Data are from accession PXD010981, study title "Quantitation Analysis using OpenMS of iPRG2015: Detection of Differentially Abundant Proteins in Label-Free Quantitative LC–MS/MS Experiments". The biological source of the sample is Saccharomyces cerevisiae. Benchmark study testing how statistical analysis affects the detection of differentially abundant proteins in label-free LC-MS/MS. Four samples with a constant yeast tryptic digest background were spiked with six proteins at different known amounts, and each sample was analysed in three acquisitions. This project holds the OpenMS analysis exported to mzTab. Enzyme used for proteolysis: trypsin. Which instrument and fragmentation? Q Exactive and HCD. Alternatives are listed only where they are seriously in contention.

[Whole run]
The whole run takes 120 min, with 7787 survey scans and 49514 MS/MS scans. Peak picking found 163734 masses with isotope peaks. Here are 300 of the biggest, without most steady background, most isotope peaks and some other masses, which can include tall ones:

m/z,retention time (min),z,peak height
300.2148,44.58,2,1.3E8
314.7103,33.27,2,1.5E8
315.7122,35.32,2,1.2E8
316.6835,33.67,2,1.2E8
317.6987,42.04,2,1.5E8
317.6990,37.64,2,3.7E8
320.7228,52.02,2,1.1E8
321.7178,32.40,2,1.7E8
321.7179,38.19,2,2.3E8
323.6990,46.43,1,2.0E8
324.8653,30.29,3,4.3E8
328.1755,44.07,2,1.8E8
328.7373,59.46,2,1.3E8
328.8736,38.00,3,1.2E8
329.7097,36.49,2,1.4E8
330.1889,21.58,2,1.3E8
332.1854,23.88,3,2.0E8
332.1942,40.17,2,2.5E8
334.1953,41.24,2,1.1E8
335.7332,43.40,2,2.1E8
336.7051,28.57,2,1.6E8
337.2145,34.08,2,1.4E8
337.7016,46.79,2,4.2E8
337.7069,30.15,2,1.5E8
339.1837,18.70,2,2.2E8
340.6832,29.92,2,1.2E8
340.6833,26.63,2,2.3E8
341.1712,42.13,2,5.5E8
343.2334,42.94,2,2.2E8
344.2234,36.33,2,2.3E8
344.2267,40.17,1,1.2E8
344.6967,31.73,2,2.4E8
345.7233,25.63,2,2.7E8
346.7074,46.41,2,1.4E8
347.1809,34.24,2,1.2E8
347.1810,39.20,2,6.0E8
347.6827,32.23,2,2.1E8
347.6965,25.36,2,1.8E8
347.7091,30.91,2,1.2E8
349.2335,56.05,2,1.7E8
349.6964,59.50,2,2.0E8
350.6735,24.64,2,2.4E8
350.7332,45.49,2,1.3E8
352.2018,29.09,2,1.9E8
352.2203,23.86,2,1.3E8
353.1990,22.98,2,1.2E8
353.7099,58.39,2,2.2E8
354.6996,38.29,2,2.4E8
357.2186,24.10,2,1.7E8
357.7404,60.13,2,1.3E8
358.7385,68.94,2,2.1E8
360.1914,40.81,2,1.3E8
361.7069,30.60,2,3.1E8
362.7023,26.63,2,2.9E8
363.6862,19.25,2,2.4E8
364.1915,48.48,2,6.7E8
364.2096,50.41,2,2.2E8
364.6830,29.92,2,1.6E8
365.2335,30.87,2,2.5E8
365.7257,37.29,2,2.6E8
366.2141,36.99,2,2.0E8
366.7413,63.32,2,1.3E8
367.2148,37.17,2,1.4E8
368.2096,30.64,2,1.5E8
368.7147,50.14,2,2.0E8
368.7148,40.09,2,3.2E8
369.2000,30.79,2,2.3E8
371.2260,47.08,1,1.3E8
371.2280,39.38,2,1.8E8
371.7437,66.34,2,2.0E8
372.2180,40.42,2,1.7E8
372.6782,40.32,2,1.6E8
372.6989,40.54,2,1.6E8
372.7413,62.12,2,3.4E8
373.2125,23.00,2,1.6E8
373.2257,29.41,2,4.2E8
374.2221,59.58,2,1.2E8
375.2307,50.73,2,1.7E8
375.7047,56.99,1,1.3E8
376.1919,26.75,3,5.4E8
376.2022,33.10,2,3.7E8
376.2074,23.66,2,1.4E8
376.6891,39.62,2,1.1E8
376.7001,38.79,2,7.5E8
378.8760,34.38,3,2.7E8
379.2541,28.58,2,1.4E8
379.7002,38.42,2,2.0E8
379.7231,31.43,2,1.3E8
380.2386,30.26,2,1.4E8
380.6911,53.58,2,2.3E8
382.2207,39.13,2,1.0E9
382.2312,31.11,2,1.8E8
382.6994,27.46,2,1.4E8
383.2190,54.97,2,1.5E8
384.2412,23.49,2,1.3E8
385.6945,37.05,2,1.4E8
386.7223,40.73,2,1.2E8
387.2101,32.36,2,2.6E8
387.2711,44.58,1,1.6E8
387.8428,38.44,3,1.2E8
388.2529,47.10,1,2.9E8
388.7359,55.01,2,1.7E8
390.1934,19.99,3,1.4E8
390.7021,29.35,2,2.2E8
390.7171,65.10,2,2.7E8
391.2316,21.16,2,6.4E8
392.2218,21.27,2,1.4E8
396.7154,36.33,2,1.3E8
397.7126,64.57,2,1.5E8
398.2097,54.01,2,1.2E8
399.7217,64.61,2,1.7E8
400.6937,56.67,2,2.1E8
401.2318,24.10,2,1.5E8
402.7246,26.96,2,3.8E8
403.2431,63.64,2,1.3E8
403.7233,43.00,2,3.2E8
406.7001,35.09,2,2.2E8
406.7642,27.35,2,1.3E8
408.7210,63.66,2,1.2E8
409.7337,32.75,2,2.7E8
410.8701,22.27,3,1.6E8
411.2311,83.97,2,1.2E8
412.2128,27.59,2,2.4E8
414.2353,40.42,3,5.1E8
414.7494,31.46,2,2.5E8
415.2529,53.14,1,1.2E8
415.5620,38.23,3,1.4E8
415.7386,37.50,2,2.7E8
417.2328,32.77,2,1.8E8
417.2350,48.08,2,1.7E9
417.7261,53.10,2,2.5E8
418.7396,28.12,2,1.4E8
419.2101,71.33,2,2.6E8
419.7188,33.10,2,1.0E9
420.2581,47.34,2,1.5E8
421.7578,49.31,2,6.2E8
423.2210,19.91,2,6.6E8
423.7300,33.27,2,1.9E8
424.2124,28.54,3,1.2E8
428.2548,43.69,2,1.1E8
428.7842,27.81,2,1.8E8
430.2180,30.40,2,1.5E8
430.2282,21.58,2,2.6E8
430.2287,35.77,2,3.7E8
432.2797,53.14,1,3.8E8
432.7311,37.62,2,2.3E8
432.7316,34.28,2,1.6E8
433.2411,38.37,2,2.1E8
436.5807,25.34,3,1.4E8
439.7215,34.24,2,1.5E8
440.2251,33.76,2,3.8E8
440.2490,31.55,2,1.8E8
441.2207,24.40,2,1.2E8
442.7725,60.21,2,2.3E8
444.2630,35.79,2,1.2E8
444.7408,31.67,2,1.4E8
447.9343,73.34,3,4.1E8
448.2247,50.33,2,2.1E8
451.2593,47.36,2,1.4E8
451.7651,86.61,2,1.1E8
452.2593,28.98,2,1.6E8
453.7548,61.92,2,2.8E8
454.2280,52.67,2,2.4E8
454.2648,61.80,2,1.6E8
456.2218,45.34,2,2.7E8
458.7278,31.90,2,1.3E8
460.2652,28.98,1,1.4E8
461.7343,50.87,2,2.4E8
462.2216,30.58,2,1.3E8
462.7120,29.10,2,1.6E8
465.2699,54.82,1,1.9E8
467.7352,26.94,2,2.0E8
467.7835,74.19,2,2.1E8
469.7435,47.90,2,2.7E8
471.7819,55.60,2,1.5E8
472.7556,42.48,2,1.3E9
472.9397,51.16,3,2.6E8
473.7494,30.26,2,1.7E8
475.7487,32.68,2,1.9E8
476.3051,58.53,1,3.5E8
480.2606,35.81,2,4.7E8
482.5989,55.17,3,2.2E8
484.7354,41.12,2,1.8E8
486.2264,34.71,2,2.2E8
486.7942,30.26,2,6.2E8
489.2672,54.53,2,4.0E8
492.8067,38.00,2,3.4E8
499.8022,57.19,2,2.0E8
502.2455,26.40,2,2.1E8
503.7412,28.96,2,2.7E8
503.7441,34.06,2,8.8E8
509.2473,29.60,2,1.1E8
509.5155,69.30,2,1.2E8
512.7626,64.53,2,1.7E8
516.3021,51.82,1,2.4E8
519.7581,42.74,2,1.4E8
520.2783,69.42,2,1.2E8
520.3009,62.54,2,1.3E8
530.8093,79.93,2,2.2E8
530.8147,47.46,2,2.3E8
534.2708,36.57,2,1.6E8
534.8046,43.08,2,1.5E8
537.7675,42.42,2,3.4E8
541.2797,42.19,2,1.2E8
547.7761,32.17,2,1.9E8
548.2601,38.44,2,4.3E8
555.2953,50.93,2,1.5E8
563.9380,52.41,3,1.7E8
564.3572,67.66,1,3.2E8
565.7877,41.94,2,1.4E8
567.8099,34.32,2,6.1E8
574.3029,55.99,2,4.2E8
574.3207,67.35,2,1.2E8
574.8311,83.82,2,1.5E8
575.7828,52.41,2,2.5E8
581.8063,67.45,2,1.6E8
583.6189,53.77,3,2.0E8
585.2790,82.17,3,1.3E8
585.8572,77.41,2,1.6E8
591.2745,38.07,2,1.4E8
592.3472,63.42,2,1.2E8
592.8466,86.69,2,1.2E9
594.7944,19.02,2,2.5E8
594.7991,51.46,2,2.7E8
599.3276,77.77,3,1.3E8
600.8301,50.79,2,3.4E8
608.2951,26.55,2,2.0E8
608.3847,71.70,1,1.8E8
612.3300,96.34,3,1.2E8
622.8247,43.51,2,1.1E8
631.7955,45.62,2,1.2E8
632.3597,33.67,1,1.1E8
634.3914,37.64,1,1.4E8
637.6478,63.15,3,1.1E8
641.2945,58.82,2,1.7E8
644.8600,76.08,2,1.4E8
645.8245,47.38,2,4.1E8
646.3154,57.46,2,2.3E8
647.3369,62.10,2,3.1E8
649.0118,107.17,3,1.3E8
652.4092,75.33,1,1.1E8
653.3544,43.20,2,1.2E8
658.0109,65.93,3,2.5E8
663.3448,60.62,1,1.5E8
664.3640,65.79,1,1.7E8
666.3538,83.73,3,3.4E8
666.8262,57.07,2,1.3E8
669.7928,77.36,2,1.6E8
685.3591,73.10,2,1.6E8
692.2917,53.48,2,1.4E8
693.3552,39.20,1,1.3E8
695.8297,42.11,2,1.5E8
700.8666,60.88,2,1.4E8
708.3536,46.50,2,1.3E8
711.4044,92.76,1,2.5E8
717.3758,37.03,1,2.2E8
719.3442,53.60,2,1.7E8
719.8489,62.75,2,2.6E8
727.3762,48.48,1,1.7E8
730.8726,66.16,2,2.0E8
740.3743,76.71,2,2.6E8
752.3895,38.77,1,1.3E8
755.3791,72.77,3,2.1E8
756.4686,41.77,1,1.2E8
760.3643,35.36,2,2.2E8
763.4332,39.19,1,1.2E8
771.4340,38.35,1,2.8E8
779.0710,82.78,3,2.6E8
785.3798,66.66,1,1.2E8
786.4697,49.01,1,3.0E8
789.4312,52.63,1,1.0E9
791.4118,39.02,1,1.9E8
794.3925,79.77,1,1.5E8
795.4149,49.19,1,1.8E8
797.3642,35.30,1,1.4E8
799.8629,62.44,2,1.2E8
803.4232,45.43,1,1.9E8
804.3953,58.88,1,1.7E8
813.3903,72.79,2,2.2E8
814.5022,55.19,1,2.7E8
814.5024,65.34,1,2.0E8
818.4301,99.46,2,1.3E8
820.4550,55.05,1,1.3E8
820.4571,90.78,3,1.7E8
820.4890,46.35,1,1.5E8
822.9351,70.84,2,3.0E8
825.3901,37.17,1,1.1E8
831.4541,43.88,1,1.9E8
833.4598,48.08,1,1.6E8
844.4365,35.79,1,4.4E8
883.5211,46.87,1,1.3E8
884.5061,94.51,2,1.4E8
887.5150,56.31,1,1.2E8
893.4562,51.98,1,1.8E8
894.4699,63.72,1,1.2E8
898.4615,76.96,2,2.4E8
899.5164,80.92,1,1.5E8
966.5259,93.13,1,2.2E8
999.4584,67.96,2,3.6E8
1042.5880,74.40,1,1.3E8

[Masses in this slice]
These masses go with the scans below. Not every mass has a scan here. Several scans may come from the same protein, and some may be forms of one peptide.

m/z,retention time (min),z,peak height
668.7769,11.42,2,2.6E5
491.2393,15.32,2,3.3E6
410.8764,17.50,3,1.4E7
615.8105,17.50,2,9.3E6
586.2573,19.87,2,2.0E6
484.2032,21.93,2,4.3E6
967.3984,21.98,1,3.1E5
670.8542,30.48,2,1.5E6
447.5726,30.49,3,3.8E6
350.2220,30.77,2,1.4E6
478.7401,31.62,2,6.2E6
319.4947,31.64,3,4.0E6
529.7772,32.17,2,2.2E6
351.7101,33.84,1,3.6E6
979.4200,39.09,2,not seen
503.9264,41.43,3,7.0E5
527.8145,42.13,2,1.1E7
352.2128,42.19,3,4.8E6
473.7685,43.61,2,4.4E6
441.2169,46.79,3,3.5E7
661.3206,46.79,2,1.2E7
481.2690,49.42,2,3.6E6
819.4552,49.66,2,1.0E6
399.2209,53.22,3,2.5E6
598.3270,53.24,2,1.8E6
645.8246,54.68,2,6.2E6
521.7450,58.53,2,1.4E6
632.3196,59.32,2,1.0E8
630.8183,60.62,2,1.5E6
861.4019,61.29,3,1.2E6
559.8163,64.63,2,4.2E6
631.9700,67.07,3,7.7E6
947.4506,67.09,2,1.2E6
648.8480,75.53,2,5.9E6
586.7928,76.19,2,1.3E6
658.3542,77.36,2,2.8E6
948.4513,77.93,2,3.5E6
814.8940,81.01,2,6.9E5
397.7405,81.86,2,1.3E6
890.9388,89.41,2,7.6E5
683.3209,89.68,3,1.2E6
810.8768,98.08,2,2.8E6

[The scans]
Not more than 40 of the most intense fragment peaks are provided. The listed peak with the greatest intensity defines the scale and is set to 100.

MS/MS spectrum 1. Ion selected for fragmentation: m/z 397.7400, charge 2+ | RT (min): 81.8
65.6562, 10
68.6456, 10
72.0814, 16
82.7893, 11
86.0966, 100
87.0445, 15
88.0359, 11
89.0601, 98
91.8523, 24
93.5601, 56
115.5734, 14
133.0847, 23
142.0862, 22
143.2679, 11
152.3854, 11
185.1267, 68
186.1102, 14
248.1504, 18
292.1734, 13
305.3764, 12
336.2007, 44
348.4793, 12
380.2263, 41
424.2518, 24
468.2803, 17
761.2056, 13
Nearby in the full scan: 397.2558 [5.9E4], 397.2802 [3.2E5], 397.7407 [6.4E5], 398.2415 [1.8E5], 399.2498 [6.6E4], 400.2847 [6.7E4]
Ion assignments: nothing assigned
Possible sequences: no peptide assigned

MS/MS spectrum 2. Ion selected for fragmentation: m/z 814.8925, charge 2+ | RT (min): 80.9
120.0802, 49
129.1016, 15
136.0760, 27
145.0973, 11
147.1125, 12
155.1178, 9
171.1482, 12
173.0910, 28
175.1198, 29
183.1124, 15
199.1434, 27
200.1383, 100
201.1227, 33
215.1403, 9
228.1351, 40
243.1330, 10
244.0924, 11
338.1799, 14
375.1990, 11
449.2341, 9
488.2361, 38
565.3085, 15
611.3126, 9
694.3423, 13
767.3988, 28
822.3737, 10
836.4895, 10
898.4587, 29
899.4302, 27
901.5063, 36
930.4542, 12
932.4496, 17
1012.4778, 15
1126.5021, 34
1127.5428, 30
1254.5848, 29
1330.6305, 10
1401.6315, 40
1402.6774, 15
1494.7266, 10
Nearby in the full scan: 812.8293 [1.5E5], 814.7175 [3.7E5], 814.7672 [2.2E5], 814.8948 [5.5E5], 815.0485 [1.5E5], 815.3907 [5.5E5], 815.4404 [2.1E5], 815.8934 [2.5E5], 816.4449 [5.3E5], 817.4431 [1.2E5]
Ion assignments: y(1) 175.1198, y(2) 338.1799, y(4) 565.3085, y(5) 694.3423, y(7) 898.4587, y(8) 1012.4778, y(10) 1254.5848, y(11) 1401.6315, b(2) 228.1351, b(3) 375.1990, a(2) 200.1383, int EN 244.0924, imm. F 120.0802, imm. Y 136.0760
Possible sequences:
1. NIFQNNGFENIYR: 99%
From: Aspartate aminotransferase, mitochondrial (AAT1, Q01802)

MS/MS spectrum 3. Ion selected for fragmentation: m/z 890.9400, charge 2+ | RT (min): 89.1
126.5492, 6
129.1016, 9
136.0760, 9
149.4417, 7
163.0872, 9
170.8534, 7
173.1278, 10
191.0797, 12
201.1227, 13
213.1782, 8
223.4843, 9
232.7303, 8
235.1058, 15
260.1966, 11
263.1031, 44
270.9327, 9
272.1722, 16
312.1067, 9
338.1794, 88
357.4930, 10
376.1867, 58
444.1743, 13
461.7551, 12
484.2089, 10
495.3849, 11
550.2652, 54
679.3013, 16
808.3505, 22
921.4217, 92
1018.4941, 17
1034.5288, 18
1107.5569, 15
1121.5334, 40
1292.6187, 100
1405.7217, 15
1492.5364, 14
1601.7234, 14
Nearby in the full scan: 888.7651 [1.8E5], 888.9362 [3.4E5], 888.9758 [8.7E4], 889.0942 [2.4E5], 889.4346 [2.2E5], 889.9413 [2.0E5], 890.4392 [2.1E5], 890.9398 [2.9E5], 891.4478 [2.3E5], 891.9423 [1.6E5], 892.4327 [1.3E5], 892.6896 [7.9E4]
Ion assignments: y(2) 338.1794, y(4) 550.2652, y(5) 679.3013, y(6) 808.3505, y(7) 921.4217, y(8) 1034.5288, y(9) 1121.5334, y(11) 1292.6187, y(12) 1405.7217, b(2) 263.1031, b(3) 376.1867, a(2) 235.1058, int SI-CO 173.1278, int SI 201.1227, imm. Y 136.0760
Possible sequences:
1. FDIIGNSIIEEPDYR: 99%
From: U3 small nucleolar RNA-associated protein 25 (UTP25, P40498)

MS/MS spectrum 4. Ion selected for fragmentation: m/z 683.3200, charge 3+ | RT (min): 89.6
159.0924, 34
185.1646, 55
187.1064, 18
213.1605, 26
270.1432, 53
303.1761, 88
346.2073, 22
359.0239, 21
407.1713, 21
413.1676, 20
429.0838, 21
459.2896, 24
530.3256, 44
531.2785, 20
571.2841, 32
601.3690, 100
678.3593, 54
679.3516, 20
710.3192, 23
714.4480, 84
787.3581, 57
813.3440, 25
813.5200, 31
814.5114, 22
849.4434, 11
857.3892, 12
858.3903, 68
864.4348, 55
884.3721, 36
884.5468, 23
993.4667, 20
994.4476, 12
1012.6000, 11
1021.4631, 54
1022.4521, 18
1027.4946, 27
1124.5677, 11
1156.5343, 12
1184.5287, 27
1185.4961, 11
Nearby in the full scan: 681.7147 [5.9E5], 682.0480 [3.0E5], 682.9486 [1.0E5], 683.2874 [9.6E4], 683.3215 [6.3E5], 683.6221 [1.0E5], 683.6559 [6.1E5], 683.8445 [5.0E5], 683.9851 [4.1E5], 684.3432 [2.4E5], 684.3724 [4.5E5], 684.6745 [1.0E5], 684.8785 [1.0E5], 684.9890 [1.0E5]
Ion assignments: y(2) 303.1761, y(4) 531.2785, y(5) 678.3593, y(6) 864.4348, y(7) 1027.4946, b(5) 571.2841, b(7) 787.3581, b(8) 858.3903, b(9) 1021.4631, b(10) 1184.5287, a(9) 993.4667, imm. W 159.0924
Possible sequences:
1. REGIDTDAYYWFIDQR: 99%
From: Asparagine--tRNA ligase, cytoplasmic (DED81, P38707)

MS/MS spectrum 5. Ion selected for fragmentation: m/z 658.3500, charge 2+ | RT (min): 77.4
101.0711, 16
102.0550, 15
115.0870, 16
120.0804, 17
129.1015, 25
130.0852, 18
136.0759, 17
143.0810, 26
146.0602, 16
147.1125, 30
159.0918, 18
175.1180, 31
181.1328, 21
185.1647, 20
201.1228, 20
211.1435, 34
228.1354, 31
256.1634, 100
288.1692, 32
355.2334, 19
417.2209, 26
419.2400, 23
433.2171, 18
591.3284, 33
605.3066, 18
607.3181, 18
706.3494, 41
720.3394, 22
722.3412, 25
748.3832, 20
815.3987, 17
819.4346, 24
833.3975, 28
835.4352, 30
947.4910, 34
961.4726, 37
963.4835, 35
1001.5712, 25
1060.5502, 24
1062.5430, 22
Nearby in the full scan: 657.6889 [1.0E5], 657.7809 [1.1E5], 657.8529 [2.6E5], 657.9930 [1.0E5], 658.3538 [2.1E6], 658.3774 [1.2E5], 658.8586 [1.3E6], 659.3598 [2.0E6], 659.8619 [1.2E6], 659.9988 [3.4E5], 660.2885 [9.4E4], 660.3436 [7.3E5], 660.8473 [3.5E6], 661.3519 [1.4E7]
Ion assignments: nothing assigned
Possible sequences: not identified

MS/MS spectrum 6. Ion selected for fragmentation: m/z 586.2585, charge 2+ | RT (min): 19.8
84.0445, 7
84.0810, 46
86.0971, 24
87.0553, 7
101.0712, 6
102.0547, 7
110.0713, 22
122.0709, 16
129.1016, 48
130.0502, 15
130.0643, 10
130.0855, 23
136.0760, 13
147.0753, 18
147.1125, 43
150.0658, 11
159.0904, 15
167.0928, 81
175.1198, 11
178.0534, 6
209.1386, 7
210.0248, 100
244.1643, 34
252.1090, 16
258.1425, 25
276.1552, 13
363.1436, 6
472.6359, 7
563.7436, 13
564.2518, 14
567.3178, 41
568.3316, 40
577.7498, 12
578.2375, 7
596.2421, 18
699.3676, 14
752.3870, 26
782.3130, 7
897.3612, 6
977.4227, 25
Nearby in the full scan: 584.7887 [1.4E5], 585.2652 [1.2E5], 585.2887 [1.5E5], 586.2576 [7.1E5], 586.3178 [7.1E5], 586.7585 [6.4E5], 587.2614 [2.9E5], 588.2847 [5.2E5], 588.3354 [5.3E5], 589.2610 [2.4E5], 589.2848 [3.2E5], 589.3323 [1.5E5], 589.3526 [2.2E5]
Ion assignments: y(1) 147.1125, y(2) 276.1552, y(8) 977.4227, b(2) 252.1090, b(5) 596.2421, b(6) 782.3130, y(1)-H2O 129.1016, y(1)-NH3 130.0855, y(2)-H2O 258.1425, b(3)-NH3 363.1436, a(1) 167.0928, precursor-NH3++ 577.7498, imm. E-H2O 84.0445, imm. K-NH3 84.0810, imm. N 87.0553, imm. Q 101.0712, imm. E 102.0547, imm. H 110.0713, imm. W 159.0904
Possible sequences:
1. [Carbamidomethyl]-HGQSEWNEK: 75%
2. H[Carbamidomethyl]GQSEWNEK: 15%
From: Phosphoglycerate mutase 1 (GPM1, P00950)

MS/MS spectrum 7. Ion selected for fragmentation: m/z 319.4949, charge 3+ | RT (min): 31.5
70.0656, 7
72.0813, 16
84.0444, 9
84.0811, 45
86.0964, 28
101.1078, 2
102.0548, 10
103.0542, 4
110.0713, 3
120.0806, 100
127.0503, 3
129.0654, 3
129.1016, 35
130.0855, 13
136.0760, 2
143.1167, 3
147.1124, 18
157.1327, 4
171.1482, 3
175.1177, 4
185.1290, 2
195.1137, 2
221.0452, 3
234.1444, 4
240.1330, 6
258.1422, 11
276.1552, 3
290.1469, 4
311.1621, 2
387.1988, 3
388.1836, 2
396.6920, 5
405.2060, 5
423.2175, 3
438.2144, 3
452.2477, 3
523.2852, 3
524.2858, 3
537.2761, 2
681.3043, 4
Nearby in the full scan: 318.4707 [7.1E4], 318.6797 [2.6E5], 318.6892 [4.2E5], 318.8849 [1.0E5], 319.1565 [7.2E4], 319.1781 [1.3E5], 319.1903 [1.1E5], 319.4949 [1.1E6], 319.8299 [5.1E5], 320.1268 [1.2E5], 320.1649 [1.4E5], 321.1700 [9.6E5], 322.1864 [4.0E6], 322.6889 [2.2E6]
Ion assignments: y(1) 147.1124, y(2) 276.1552, y(3) 423.2175, y(5) 681.3043, b(3) 405.2060, y(1)-H2O 129.1016, y(1)-NH3 130.0855, y(2)-H2O 258.1422, y(6)-NH3++ 396.6920, b(3)-H2O 387.1988, b(3)-NH3 388.1836, imm. E-H2O 84.0444, imm. K-NH3 84.0811, imm. K 101.1078, imm. E 102.0548, imm. F 120.0806
Possible sequences:
1. FKEEFEK: 99%
From: Ran-specific GTPase-activating protein 1 (YRB1, P41920)

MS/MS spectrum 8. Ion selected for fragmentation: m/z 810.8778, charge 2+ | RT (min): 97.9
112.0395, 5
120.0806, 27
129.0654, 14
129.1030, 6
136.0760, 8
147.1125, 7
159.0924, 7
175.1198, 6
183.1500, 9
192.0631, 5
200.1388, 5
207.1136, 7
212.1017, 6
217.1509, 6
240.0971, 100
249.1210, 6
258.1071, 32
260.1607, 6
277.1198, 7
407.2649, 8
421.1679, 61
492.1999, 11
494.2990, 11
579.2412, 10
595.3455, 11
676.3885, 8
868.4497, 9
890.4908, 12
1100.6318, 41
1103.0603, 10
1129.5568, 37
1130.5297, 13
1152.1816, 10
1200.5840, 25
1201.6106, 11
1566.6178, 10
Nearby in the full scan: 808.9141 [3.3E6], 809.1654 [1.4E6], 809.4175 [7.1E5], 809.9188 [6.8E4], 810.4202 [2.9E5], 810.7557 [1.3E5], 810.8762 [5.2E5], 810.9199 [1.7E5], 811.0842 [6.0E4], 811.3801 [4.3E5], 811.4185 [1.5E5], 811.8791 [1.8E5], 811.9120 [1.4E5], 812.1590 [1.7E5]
Ion assignments: y(1) 147.1125, y(3) 407.2649, y(4) 494.2990, y(5) 595.3455, y(7) 868.4497, y(10) 1129.5568, y(11) 1200.5840, b(2) 258.1071, b(3) 421.1679, b(4) 492.1999, b(5) 579.2412, y(1)-H2O 129.1030, b(2)-H2O 240.0971, imm. F 120.0806, imm. Y 136.0760, imm. W 159.0924
Possible sequences:
1. [Acetyl]-SQYASSSSWTSFLK: 99%
From: Oxysterol-binding protein homolog 4 (KES1, P35844)

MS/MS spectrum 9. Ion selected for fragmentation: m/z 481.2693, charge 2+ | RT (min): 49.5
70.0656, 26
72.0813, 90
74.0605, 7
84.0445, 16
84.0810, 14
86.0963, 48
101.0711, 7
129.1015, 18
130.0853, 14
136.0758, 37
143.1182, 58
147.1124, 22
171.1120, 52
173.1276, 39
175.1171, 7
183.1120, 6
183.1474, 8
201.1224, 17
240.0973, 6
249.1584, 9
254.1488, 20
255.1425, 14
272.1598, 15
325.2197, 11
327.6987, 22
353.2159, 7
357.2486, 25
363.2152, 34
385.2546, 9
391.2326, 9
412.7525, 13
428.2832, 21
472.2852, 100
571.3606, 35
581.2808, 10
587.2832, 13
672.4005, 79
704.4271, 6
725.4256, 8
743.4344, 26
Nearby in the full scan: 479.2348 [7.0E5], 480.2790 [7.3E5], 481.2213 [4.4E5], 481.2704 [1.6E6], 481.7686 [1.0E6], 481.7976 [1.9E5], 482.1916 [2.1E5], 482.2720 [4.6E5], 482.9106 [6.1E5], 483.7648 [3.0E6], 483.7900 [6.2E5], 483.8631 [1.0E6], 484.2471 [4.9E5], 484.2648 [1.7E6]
Ion assignments: y(1) 147.1124, y(3) 357.2486, y(4) 428.2832, y(6) 704.4271, y(1)-H2O 129.1015, y(1)-NH3 130.0853, b(2)-H2O 240.0973, b(5)-H2O 587.2832, a(1) 101.0711, imm. P 70.0656, imm. E-H2O 84.0445, imm. K-NH3 84.0810, imm. L/I 86.0963, imm. Y 136.0758
Possible sequences:
1. QEYIAPIK: 99%
From: RNA polymerase II-associated protein 1 (PAF1, P38351)

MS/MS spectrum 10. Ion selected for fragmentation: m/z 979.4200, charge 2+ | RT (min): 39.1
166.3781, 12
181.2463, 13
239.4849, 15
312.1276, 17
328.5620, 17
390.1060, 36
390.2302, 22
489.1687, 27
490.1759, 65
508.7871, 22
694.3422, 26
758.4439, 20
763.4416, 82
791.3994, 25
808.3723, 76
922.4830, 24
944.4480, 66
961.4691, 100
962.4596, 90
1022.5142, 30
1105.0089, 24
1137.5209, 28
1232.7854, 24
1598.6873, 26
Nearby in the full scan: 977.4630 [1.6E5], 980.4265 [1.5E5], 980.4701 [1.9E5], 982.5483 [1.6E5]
Ion assignments: y(7) 694.3422, y(8) 808.3723, y(10) 1022.5142, y(11) 1137.5209, y(16) 1598.6873
Possible sequences:
1. ASGGSGGSEMDTLNATSNSSK: 90%
From: E3 ubiquitin-protein ligase MAG2 (MAG2, Q06436)

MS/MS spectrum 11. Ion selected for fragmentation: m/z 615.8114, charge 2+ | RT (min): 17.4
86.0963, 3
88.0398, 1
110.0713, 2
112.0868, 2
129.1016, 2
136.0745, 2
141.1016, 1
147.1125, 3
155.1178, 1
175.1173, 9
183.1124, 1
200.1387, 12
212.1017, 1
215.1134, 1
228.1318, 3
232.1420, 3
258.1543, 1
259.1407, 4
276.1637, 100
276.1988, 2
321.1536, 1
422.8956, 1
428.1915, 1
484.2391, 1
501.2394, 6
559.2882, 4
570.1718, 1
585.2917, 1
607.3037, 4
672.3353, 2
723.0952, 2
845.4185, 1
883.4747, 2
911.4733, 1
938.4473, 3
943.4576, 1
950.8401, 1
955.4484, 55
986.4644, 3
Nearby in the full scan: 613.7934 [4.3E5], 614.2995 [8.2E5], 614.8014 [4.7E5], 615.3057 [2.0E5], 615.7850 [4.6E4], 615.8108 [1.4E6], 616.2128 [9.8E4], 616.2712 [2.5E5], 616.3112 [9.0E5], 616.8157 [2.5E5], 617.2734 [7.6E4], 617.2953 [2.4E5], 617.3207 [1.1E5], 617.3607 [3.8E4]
Ion assignments: y(1) 175.1173, y(2) 276.1637, b(2) 228.1318, b(6) 672.3353, b(9) 955.4484, y(2)-H2O 258.1543, y(2)-NH3 259.1407, a(2) 200.1387, imm. L/I 86.0963, imm. D 88.0398, imm. R-NH3 112.0868
Possible sequences:
1. NISSNRPADTR: 90%
From: Cap-associated protein CAF20 (CAF20, P12962)

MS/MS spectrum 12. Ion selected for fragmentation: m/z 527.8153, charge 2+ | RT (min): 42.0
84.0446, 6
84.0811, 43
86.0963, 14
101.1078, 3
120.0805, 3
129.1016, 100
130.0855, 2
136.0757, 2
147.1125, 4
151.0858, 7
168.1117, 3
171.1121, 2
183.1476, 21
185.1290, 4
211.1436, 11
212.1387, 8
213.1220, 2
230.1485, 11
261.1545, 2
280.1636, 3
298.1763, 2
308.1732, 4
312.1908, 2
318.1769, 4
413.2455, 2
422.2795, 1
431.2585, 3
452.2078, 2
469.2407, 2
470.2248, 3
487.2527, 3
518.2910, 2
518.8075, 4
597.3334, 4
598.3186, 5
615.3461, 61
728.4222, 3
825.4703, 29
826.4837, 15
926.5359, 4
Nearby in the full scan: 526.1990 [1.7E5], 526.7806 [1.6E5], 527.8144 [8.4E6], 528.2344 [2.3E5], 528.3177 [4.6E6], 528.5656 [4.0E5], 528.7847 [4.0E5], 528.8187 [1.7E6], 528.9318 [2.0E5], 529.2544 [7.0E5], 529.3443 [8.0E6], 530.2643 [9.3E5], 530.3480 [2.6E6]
Ion assignments: y(1) 147.1125, y(2) 261.1545, y(3) 318.1769, y(4) 431.2585, y(5) 518.2910, y(6) 615.3461, y(6)++ 308.1732, y(7) 728.4222, y(8) 825.4703, y(8)++ 413.2455, y(9) 926.5359, b(2) 230.1485, y(1)-H2O 129.1016, y(1)-NH3 130.0855, y(6)-H2O 597.3334, y(6)-NH3 598.3186, b(2)-H2O 212.1387, b(2)-NH3 213.1220, b(4)-H2O 422.2795, a(1) 101.1078, precursor-H2O++ 518.8075, int LG 171.1121, int PI-CO 183.1476, int PI 211.1436, int IPS-H2O 280.1636, int IPS 298.1763, int TPI 312.1908, int PSLGN 469.2407, imm. K-NH3 84.0811, imm. L/I 86.0963
Possible sequences:
1. KTPIPSLGNK: 99%
From: Zuotin (ZUO1, P32527)

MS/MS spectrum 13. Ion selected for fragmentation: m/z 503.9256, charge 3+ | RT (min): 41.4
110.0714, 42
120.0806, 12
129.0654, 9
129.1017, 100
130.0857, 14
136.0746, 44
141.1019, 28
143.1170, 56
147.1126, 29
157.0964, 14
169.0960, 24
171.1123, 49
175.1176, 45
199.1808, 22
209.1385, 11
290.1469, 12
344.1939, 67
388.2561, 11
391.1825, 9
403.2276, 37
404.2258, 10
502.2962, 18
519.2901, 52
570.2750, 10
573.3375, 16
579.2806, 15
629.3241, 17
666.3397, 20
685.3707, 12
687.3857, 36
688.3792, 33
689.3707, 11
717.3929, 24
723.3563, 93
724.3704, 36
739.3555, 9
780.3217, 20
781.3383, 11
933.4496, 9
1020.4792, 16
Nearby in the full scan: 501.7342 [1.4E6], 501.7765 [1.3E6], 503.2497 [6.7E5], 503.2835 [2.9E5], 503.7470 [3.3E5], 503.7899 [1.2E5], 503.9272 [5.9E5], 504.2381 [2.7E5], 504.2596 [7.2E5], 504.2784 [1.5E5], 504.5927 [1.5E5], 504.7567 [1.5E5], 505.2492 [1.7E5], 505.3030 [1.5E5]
Ion assignments: y(1) 175.1176, y(2) 290.1469, y(3) 403.2276, y(4) 502.2962, y(5) 573.3375, y(9) 933.4496, y(10) 1020.4792, y(11)++ 579.2806, b(2) 157.0964, y(11)-H2O++ 570.2750, a(2) 129.1017, imm. H 110.0714
Possible sequences:
1. GVPVHSASSDAVIDR: 99%
From: Respiration factor 2 (RSF2, P46974)

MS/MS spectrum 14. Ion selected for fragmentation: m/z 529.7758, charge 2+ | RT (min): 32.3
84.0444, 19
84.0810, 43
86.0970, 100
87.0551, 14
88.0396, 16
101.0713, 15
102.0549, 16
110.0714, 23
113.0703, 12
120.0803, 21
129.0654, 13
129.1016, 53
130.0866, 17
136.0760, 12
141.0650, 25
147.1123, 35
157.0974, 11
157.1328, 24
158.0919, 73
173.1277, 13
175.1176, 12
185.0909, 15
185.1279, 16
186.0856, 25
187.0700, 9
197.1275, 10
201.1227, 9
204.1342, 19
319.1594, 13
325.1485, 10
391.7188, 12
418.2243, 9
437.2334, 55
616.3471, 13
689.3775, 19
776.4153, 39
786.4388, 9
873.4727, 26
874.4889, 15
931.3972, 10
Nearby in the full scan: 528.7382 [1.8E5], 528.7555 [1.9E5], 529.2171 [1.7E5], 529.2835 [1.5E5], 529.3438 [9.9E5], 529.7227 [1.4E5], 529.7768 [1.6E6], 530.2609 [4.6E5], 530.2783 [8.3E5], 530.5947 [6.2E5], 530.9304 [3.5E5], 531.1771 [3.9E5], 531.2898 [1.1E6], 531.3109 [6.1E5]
Ion assignments: y(1) 147.1123, y(3) 319.1594, y(4) 418.2243, y(7) 689.3775, y(8) 776.4153, y(9) 873.4727, y(9)++ 437.2334, b(2) 186.0856, y(1)-H2O 129.1016, y(1)-NH3 130.0866, a(1) 87.0551, a(2) 158.0919, int VG 157.0974, int PS 185.0909, imm. K-NH3 84.0810, imm. L/I 86.0970, imm. D 88.0396
Possible sequences:
1. NAPSGTLVGDK: 99%
From: Oxysterol-binding protein homolog 4 (KES1, P35844)

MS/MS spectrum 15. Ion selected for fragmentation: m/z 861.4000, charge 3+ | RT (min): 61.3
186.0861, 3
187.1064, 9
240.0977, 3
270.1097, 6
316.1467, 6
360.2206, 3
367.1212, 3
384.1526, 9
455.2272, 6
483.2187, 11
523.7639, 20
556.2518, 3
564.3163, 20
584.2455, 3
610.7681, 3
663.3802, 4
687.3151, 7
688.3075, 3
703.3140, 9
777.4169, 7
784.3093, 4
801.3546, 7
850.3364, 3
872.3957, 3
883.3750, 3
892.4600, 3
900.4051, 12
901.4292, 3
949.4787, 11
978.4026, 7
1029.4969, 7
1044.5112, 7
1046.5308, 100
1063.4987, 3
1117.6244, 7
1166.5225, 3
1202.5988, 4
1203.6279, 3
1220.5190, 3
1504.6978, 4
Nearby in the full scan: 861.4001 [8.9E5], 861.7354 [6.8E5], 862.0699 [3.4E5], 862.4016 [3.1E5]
Ion assignments: nothing assigned
Possible sequences: not identified

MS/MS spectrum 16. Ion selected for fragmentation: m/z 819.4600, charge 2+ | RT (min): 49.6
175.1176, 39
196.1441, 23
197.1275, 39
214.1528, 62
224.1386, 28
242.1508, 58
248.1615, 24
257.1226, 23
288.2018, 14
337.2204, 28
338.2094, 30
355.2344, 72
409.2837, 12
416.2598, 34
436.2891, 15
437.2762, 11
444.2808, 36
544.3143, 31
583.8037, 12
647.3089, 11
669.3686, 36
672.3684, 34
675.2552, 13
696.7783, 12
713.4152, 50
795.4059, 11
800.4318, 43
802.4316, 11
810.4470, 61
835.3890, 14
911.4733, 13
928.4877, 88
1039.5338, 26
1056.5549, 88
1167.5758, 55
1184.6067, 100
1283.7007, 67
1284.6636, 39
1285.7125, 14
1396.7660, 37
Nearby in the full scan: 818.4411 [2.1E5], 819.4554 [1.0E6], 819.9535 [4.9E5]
Ion assignments: y(1) 175.1176, y(2) 288.2018, y(3) 416.2598, y(4) 544.3143, y(5) 672.3684, y(6) 800.4318, y(7) 928.4877, y(8) 1056.5549, y(9) 1184.6067, y(10) 1283.7007, y(11) 1396.7660, b(2) 242.1508, b(3) 355.2344, y(7)-NH3 911.4733, y(8)-NH3 1039.5338, y(9)-NH3 1167.5758, b(2)-H2O 224.1386, b(3)-H2O 337.2204, b(3)-NH3 338.2094, b(4)-H2O 436.2891, b(4)-NH3 437.2762, a(2) 214.1528, precursor-H2O++ 810.4470, int QQ 257.1226
Possible sequences:
1. QLLVQQQQQQQLR: 99%
From: SWI/SNF chromatin-remodeling complex subunit SNF5 (SNF5, P18480)

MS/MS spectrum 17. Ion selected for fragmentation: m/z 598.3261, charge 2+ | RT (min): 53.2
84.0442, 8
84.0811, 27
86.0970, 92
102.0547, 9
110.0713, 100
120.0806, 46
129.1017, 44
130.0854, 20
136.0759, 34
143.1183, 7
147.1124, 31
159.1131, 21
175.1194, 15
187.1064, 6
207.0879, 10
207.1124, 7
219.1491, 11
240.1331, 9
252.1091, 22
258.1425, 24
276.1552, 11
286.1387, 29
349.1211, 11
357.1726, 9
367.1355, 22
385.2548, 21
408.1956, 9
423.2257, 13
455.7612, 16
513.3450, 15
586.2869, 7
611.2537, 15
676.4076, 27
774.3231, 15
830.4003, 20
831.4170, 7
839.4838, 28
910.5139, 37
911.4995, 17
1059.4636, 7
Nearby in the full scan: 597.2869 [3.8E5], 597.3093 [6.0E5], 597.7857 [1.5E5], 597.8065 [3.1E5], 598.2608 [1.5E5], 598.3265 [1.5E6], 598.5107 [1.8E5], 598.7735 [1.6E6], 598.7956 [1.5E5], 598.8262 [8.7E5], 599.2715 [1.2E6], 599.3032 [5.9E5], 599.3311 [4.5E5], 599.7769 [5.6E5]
Ion assignments: y(1) 175.1194, y(3) 385.2548, y(4) 513.3450, y(5) 676.4076, y(6) 839.4838, y(7) 910.5139, y(7)++ 455.7612, b(3) 286.1387, b(4) 357.1726, a(3) 258.1425, imm. K-NH3 84.0811, imm. L/I 86.0970, imm. Y 136.0759
Possible sequences:
1. DGIAYYKPLR: 99%
From: RNA polymerase II-associated protein 1 (PAF1, P38351)

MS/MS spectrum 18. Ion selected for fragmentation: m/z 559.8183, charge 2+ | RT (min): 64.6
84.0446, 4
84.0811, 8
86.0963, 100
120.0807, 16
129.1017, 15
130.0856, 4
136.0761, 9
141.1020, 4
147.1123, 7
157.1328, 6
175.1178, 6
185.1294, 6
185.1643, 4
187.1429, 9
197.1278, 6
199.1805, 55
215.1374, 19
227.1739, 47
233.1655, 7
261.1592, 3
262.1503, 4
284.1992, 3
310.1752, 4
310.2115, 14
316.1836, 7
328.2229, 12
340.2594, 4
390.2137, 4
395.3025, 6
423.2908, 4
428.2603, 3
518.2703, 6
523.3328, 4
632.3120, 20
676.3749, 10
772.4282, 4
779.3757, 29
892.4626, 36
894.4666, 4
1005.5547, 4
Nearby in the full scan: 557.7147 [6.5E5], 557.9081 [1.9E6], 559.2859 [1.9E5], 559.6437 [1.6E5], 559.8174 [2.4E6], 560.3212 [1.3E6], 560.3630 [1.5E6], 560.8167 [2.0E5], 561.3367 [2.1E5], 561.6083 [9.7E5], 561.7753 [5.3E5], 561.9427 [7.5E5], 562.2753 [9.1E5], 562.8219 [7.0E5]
Ion assignments: y(1) 175.1178, y(2) 262.1503, y(3) 390.2137, y(4) 518.2703, y(5) 632.3120, y(6) 779.3757, y(7) 892.4626, y(8) 1005.5547, b(2) 227.1739, b(3) 340.2594, a(2) 199.1805, int LF-CO 233.1655, int LF 261.1592, imm. Q-NH3 84.0446, imm. L/I 86.0963, imm. F 120.0807
Possible sequences:
1. ILLFNQQSR: 99%
From: Folylpolyglutamate synthase (MET7, Q08645)

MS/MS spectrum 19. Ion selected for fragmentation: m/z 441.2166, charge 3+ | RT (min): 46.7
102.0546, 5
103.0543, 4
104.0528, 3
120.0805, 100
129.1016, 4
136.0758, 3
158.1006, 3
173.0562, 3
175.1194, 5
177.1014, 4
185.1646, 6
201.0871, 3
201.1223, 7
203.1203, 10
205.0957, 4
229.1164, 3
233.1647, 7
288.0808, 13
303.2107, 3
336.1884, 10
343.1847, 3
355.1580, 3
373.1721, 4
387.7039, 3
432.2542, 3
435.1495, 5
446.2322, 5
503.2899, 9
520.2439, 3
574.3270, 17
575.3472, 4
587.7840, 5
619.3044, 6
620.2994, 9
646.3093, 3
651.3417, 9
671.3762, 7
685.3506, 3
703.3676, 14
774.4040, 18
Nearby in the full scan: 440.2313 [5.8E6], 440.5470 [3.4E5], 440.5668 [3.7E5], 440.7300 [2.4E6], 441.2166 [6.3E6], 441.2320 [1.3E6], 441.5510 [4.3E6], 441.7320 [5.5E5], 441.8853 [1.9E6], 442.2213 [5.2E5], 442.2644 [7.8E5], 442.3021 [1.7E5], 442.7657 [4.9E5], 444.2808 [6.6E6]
Ion assignments: y(2) 303.2107, y(3) 432.2542, y(4) 503.2899, y(5) 574.3270, y(6) 703.3676, y(7) 774.4040, y(7)++ 387.7039, y(11)++ 587.7840, b(2) 205.0957, b(4) 435.1495, y(1)-H2O 129.1016, y(6)-H2O 685.3506, y(6)-H2O++ 343.1847, a(2) 177.1014, int GD 173.0562, int AE 201.0871, int DI-CO 201.1223, int DI 229.1164, int GDD 288.0808, imm. E 102.0546, imm. F 120.0805
Possible sequences:
1. FGDDIAEAAERK: 99%
From: Asparagine--tRNA ligase, cytoplasmic (DED81, P38707)

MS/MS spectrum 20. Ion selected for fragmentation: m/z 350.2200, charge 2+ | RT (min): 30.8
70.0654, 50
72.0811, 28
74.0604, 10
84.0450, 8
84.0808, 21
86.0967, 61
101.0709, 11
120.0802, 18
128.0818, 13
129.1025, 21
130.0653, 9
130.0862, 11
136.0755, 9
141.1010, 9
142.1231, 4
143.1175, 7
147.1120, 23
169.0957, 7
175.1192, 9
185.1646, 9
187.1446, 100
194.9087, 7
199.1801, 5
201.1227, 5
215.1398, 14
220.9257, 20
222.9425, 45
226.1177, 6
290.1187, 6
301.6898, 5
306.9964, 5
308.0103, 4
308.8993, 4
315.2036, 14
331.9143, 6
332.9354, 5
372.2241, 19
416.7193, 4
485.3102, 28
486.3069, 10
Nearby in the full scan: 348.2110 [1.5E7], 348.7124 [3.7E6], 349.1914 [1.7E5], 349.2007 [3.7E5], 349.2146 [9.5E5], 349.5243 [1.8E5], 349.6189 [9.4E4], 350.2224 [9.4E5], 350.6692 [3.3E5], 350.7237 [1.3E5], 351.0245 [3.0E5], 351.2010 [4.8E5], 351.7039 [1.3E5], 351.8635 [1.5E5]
Ion assignments: y(1) 147.1120, y(3) 315.2036, y(4) 372.2241, y(5) 485.3102, b(2) 215.1398, y(1)-H2O 129.1025, y(1)-NH3 130.0862, y(2)-NH3 201.1227, a(1) 74.0604, a(2) 187.1446, int PA-CO 141.1010, int PA 169.0957, int GPA 226.1177, imm. P 70.0654, imm. K-NH3 84.0808, imm. L/I 86.0967
Possible sequences:
1. TIIGPAK: 60%
From: Protein MAM3 (MAM3, Q12296), if the peptide is right

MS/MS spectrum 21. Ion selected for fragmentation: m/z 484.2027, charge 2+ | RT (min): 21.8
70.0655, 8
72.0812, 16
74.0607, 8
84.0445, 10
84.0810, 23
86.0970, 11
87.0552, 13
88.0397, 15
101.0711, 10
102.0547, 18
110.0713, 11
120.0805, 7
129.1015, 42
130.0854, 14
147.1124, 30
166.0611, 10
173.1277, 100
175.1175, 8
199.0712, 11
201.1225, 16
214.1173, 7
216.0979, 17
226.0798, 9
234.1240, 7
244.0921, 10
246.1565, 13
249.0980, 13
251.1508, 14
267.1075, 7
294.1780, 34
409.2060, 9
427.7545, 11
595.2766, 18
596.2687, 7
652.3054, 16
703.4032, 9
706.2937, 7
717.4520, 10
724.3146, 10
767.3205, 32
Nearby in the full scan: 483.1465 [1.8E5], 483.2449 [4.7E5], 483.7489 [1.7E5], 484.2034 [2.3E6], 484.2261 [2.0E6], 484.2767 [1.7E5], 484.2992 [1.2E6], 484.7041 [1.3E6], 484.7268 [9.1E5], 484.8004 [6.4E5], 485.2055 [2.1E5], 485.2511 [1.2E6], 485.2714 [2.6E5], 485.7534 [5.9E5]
Ion assignments: y(1) 147.1124, y(2) 294.1780, y(3) 409.2060, y(5) 595.2766, y(6) 724.3146, b(2) 244.0921, y(1)-H2O 129.1015, y(1)-NH3 130.0854, y(6)-H2O 706.2937, b(2)-H2O 226.0798, a(1) 87.0552, a(2) 216.0979, imm. E-H2O 84.0445, imm. K-NH3 84.0810, imm. D 88.0397, imm. E 102.0547, imm. F 120.0805
Possible sequences:
1. NEEGEDFK: 99%
From: Asparagine--tRNA ligase, cytoplasmic (DED81, P38707)

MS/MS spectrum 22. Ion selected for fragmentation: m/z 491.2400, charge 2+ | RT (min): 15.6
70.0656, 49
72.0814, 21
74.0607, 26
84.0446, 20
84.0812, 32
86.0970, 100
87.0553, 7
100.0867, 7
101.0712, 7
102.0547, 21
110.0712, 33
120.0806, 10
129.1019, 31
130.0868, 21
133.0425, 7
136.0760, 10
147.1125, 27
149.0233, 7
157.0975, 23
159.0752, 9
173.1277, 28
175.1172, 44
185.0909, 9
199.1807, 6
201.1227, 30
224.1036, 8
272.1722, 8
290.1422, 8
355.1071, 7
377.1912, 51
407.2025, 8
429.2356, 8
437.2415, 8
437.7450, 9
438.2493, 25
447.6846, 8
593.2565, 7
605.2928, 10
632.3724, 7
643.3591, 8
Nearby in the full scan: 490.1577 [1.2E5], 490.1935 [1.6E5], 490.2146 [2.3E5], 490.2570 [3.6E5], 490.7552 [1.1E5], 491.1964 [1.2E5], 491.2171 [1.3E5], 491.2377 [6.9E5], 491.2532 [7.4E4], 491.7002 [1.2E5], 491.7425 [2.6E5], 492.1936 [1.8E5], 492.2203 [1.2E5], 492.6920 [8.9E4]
Ion assignments: nothing assigned
Possible sequences: none found

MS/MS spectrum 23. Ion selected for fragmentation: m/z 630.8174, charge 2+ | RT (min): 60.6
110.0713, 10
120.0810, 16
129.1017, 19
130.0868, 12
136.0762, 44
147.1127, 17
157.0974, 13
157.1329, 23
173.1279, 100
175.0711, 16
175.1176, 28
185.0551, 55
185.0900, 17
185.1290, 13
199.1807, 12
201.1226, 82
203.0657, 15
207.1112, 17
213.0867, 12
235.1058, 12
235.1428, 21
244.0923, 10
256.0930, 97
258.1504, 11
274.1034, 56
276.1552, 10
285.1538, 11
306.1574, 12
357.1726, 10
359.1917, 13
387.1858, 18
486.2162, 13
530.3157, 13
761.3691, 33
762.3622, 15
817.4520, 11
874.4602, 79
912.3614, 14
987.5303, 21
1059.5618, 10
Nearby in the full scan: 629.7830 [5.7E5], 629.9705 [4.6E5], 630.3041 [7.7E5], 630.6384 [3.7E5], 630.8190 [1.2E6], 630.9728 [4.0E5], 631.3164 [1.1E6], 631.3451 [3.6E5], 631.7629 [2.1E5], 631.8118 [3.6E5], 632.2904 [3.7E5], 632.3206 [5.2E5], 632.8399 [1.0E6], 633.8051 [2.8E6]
Ion assignments: y(1) 147.1127, y(2) 276.1552, y(6) 761.3691, y(7) 874.4602, y(8) 987.5303, b(2) 203.0657, b(3) 274.1034, b(4) 387.1858, y(1)-H2O 129.1017, y(1)-NH3 130.0868, b(2)-H2O 185.0551, b(3)-H2O 256.0930, a(2) 175.0711, a(4) 359.1917, int AI-CO 157.1329, int AI 185.1290, int EN 244.0923, int LENE 486.2162
Possible sequences:
1. DSAILENELEK: 99%
From: RNA polymerase II-associated protein 1 (PAF1, P38351)

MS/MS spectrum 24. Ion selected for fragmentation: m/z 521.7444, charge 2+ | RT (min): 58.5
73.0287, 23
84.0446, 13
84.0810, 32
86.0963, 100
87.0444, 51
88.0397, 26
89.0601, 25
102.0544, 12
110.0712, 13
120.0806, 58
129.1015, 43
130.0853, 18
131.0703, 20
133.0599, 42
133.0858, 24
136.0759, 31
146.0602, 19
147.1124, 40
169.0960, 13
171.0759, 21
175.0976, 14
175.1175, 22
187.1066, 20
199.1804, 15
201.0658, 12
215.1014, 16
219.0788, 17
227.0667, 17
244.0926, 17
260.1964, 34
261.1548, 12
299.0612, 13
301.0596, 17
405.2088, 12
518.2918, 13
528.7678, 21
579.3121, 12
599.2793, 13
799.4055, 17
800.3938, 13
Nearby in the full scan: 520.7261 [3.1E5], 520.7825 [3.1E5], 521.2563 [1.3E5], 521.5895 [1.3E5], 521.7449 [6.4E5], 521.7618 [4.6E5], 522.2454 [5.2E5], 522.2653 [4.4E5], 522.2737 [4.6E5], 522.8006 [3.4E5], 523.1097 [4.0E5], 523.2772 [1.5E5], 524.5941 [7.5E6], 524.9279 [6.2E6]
Ion assignments: y(1) 147.1124, y(2) 260.1964, y(5) 579.3121, b(2) 244.0926, y(1)-H2O 129.1015, y(1)-NH3 130.0853, b(2)-NH3 227.0667, a(1) 88.0397, imm. Q-NH3 84.0446, imm. K-NH3 84.0810, imm. L/I 86.0963, imm. F 120.0806, imm. Y 136.0759
Possible sequences:
1. DQGYGFDIK: 99%
From: Ribosome biogenesis protein ENP2 (ENP2, P48234)

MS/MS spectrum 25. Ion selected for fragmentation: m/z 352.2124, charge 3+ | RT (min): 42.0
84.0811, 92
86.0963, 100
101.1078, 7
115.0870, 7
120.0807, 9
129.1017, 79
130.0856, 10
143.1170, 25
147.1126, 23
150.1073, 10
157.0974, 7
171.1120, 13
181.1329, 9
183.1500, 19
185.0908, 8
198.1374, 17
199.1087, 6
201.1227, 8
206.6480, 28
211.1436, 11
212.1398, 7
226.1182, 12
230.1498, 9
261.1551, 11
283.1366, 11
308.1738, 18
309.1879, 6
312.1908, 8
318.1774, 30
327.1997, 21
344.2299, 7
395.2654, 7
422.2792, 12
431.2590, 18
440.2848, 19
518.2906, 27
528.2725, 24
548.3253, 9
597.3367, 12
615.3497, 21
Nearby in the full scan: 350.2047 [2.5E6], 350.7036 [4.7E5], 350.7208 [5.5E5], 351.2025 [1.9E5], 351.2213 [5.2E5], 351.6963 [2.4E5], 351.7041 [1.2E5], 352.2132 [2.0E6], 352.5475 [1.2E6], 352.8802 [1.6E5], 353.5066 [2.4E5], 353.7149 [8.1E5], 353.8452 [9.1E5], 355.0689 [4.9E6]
The same neutral mass as scan 12, in a different charge state and at about the same time. Recurring here: that scan's b(2), y(1), y(2), y(3), y(4), y(5), y(6) and y(6)++.
Ion assignments: y(1) 147.1126, y(2) 261.1551, y(3) 318.1774, y(4) 431.2590, y(5) 518.2906, y(6) 615.3497, y(6)++ 308.1738, b(2) 230.1498, b(3) 327.1997, b(4) 440.2848, y(1)-H2O 129.1017, y(1)-NH3 130.0856, y(6)-H2O 597.3367, b(2)-H2O 212.1398, b(3)-H2O 309.1879, b(4)-H2O 422.2792, a(1) 101.1078, int LG-CO 143.1170, int PS-CO 157.0974, int LG 171.1120, int PI-CO 183.1500, int PS 185.0908, int TP 199.1087, int SL 201.1227, int PI 211.1436, int TPI 312.1908, imm. K-NH3 84.0811, imm. L/I 86.0963
Possible sequences:
1. KTPIPSLGNK: 99%
From: Zuotin (ZUO1, P32527)

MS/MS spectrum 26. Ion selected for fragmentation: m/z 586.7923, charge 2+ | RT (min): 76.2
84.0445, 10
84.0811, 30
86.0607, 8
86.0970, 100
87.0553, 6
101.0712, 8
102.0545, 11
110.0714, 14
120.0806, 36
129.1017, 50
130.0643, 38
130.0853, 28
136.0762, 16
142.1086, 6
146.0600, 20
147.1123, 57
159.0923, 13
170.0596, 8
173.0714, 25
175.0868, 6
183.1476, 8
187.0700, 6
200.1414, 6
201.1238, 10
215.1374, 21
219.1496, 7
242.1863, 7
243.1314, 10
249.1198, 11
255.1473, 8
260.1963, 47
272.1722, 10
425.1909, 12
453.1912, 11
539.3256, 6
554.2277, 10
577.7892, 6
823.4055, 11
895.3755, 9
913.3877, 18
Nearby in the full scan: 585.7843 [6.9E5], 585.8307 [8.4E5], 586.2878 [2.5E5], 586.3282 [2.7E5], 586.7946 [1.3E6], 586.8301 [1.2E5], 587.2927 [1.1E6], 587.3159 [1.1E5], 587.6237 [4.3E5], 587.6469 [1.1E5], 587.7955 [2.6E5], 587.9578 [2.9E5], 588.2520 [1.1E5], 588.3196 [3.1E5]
Ion assignments: y(1) 147.1123, y(2) 260.1963, b(4) 453.1912, b(5) 554.2277, b(8) 913.3877, y(1)-H2O 129.1017, y(1)-NH3 130.0853, y(2)-H2O 242.1863, b(8)-H2O 895.3755, a(1) 84.0445, a(4) 425.1909, precursor-H2O++ 577.7892, imm. K-NH3 84.0811, imm. L/I 86.0970, imm. Q 101.0712, imm. H 110.0714, imm. F 120.0806
Possible sequences:
1. [Gln->pyro-Glu]-QFGHTMLDIK: 90%
From: Oxysterol-binding protein homolog 4 (KES1, P35844)

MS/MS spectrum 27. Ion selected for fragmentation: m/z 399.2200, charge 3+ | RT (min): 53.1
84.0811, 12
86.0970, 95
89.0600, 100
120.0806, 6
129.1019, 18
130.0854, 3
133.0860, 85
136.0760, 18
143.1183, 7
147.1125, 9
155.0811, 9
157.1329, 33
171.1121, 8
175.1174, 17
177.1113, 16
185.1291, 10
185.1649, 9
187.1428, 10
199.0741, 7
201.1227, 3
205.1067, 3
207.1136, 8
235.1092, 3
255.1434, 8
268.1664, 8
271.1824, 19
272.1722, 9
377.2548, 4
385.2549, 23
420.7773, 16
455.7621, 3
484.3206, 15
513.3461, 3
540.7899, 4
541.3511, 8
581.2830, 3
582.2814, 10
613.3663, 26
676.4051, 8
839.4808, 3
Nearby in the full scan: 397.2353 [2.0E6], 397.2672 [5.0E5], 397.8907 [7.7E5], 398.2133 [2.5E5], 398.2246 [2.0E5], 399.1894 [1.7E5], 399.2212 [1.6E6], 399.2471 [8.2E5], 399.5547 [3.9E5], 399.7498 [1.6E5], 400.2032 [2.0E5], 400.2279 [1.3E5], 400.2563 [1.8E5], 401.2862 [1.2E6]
The same neutral mass as scan 17, in a different charge state and at about the same time. The peaks in common include scan 17's y(1), y(3), y(4), y(5), y(6) and y(7)++.
Ion assignments: y(1) 175.1174, y(3) 385.2549, y(4) 513.3461, y(5) 676.4051, y(6) 839.4808, y(7)++ 455.7621, imm. K-NH3 84.0811, imm. L/I 86.0970, imm. Y 136.0760
Possible sequences:
1. DGIAYYKPLR: 98%
From: RNA polymerase II-associated protein 1 (PAF1, P38351)

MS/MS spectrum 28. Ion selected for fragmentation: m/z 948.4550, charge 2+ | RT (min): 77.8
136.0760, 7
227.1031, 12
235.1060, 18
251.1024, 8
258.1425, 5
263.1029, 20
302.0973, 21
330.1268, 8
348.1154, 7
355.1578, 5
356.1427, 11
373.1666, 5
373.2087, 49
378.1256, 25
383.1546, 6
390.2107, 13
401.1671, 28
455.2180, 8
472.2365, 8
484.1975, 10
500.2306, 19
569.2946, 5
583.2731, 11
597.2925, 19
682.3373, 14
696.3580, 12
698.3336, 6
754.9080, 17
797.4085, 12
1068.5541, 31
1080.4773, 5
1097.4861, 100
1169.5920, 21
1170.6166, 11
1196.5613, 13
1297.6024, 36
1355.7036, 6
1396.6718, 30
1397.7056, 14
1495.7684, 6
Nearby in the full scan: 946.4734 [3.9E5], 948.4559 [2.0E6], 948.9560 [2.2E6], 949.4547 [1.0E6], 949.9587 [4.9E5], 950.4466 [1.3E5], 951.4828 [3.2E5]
Ion assignments: y(3) 373.2087, y(10) 1068.5541, y(11) 1169.5920, y(13) 1355.7036, b(2) 263.1029, b(3) 378.1256, y(2)-H2O 258.1425, a(2) 235.1060, int PEE 356.1427, imm. Y 136.0760
Possible sequences:
1. DFDYSVTPEEGALVPEK: 90%
From: Oxysterol-binding protein homolog 4 (KES1, P35844)

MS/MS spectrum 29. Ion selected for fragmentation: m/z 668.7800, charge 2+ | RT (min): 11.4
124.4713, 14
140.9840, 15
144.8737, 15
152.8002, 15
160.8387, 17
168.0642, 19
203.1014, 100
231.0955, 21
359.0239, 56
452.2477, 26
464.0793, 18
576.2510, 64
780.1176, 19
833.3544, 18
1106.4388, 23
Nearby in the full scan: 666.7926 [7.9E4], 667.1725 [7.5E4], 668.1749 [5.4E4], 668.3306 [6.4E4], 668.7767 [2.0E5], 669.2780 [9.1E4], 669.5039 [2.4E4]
Ion assignments: y(5) 576.2510, y(7) 833.3544, y(10) 1106.4388, b(2) 231.0955, a(2) 203.1014
Possible sequences:
1. TEGSEQEGENEK: 90%
From: RNA polymerase II-associated protein 1 (PAF1, P38351)

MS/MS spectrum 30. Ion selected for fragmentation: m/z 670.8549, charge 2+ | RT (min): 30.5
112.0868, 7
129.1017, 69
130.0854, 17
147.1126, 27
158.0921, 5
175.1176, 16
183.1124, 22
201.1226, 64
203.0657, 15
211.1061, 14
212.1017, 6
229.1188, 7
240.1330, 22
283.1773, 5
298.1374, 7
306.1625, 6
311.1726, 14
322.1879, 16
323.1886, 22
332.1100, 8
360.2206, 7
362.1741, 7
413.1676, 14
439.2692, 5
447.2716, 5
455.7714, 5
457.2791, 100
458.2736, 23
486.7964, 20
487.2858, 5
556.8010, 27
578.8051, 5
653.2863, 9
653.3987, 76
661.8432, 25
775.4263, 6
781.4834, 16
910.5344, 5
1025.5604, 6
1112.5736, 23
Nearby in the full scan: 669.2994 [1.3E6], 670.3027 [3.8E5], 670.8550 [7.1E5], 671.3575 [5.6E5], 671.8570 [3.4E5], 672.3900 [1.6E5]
Ion assignments: y(1) 147.1126, y(4) 360.2206, y(5) 457.2791, y(7) 653.3987, y(8) 781.4834, y(9) 910.5344, y(9)++ 455.7714, y(10) 1025.5604, y(11)++ 556.8010, b(2) 229.1188, y(1)-H2O 129.1017, y(1)-NH3 130.0854, b(2)-H2O 211.1061, b(3)-H2O 298.1374, b(4)-H2O 413.1676, a(2) 201.1226, precursor-H2O++ 661.8432, int SD 203.0657, int PGG 212.1017, int VPGG 311.1726, int SDE 332.1100
Possible sequences:
1. EVSDEKPVPGGVK: 99%
From: UBP3-associated protein BRE5 (BRE5, P53741)

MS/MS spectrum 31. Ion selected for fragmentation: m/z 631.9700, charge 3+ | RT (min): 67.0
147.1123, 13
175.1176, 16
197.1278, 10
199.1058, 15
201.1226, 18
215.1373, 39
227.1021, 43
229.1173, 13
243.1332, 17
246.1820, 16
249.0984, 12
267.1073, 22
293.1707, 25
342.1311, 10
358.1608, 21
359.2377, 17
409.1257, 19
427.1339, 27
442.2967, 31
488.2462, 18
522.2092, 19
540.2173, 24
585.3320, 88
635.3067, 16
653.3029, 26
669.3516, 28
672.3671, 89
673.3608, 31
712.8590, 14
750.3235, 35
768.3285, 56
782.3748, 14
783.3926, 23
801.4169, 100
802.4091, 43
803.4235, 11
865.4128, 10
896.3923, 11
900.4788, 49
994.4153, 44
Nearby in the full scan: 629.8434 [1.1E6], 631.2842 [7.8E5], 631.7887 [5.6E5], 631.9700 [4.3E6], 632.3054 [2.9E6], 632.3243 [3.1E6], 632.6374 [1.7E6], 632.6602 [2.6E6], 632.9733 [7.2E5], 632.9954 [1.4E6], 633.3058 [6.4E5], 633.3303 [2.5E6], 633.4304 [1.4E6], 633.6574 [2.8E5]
Ion assignments: y(1) 175.1176, y(3) 359.2377, y(5) 585.3320, y(5)++ 293.1707, y(6) 672.3671, y(7) 801.4169, y(8) 900.4788, b(2) 267.1073, b(3) 427.1339, b(4) 540.2173, b(5) 653.3029, b(6) 768.3285, b(8) 994.4153, y(7)-H2O 783.3926, b(2)-H2O 249.0984, b(3)-H2O 409.1257, b(4)-H2O 522.2092, b(5)-H2O 635.3067, b(6)-H2O 750.3235, int PE-CO 199.1058, int ID-CO 201.1226, int EL-CO 215.1373, int PE 227.1021, int ID 229.1173, int EL 243.1332, int EVE 358.1608
Possible sequences:
1. EHC[Carbamidomethyl]LIDPEVESPELAR: 99%
From: Oxysterol-binding protein homolog 4 (KES1, P35844)

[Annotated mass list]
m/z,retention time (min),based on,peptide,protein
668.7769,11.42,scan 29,TEGSEQEGENEK,PAF1
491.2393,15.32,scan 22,unknown,-
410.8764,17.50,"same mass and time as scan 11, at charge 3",NISSNRPADTR,CAF20
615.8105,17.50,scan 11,NISSNRPADTR,CAF20
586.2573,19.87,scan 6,[Carbamidomethyl]-HGQSEWNEK (site uncertain),GPM1
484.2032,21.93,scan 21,NEEGEDFK,DED81
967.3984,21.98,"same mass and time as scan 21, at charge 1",NEEGEDFK,DED81
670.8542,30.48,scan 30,EVSDEKPVPGGVK,BRE5
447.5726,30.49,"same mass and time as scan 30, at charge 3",EVSDEKPVPGGVK,BRE5
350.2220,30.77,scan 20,TIIGPAK (uncertain),"MAM3, if the peptide is right"
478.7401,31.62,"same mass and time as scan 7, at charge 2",FKEEFEK,YRB1
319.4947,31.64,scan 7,FKEEFEK,YRB1
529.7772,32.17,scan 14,NAPSGTLVGDK,KES1
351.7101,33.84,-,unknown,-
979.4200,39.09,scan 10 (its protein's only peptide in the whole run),ASGGSGGSEMDTLNATSNSSK,MAG2 (rests on one peptide)
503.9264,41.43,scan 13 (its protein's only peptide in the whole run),GVPVHSASSDAVIDR,RSF2 (rests on one peptide)
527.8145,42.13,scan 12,KTPIPSLGNK,ZUO1
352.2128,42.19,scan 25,KTPIPSLGNK,ZUO1
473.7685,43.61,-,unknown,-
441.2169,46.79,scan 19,FGDDIAEAAERK,DED81
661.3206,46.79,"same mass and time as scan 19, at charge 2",FGDDIAEAAERK,DED81
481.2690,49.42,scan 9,QEYIAPIK,PAF1
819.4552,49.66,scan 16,QLLVQQQQQQQLR,SNF5
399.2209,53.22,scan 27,DGIAYYKPLR,PAF1
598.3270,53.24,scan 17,DGIAYYKPLR,PAF1
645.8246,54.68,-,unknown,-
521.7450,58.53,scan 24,DQGYGFDIK,ENP2
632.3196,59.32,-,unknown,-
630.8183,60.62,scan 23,DSAILENELEK,PAF1
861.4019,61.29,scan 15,unknown,-
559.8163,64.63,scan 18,ILLFNQQSR,MET7
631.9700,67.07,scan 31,EHC[Carbamidomethyl]LIDPEVESPELAR,KES1
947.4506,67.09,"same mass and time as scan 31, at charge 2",EHC[Carbamidomethyl]LIDPEVESPELAR,KES1
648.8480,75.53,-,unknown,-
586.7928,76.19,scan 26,[Gln->pyro-Glu]-QFGHTMLDIK,KES1
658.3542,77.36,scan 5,unknown,-
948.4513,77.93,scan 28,DFDYSVTPEEGALVPEK,KES1
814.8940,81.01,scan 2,NIFQNNGFENIYR,AAT1
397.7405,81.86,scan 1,unknown,-
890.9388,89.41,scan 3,FDIIGNSIIEEPDYR,UTP25
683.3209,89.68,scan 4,REGIDTDAYYWFIDQR,DED81
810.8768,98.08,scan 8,[Acetyl]-SQYASSSSWTSFLK,KES1

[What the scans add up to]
- Scans 4, 19 and 21: 3 peptides of Asparagine--tRNA ligase, cytoplasmic (DED81, P38707). These scans cover residues 413-432 and 497-512 of its 554 residues.
- Scans 8, 14, 26, 28 and 31: 5 peptides of Oxysterol-binding protein homolog 4 (KES1, P35844). These scans cover residues 2-15, 66-81, 181-190, 364-380 and 397-407 of its 434 residues.
- Scans 9, 17, 23, 27 and 29: 4 peptides of RNA polymerase II-associated protein 1 (PAF1, P38351). These scans cover residues 5-12, 242-252, 296-305 and 385-396 of its 445 residues.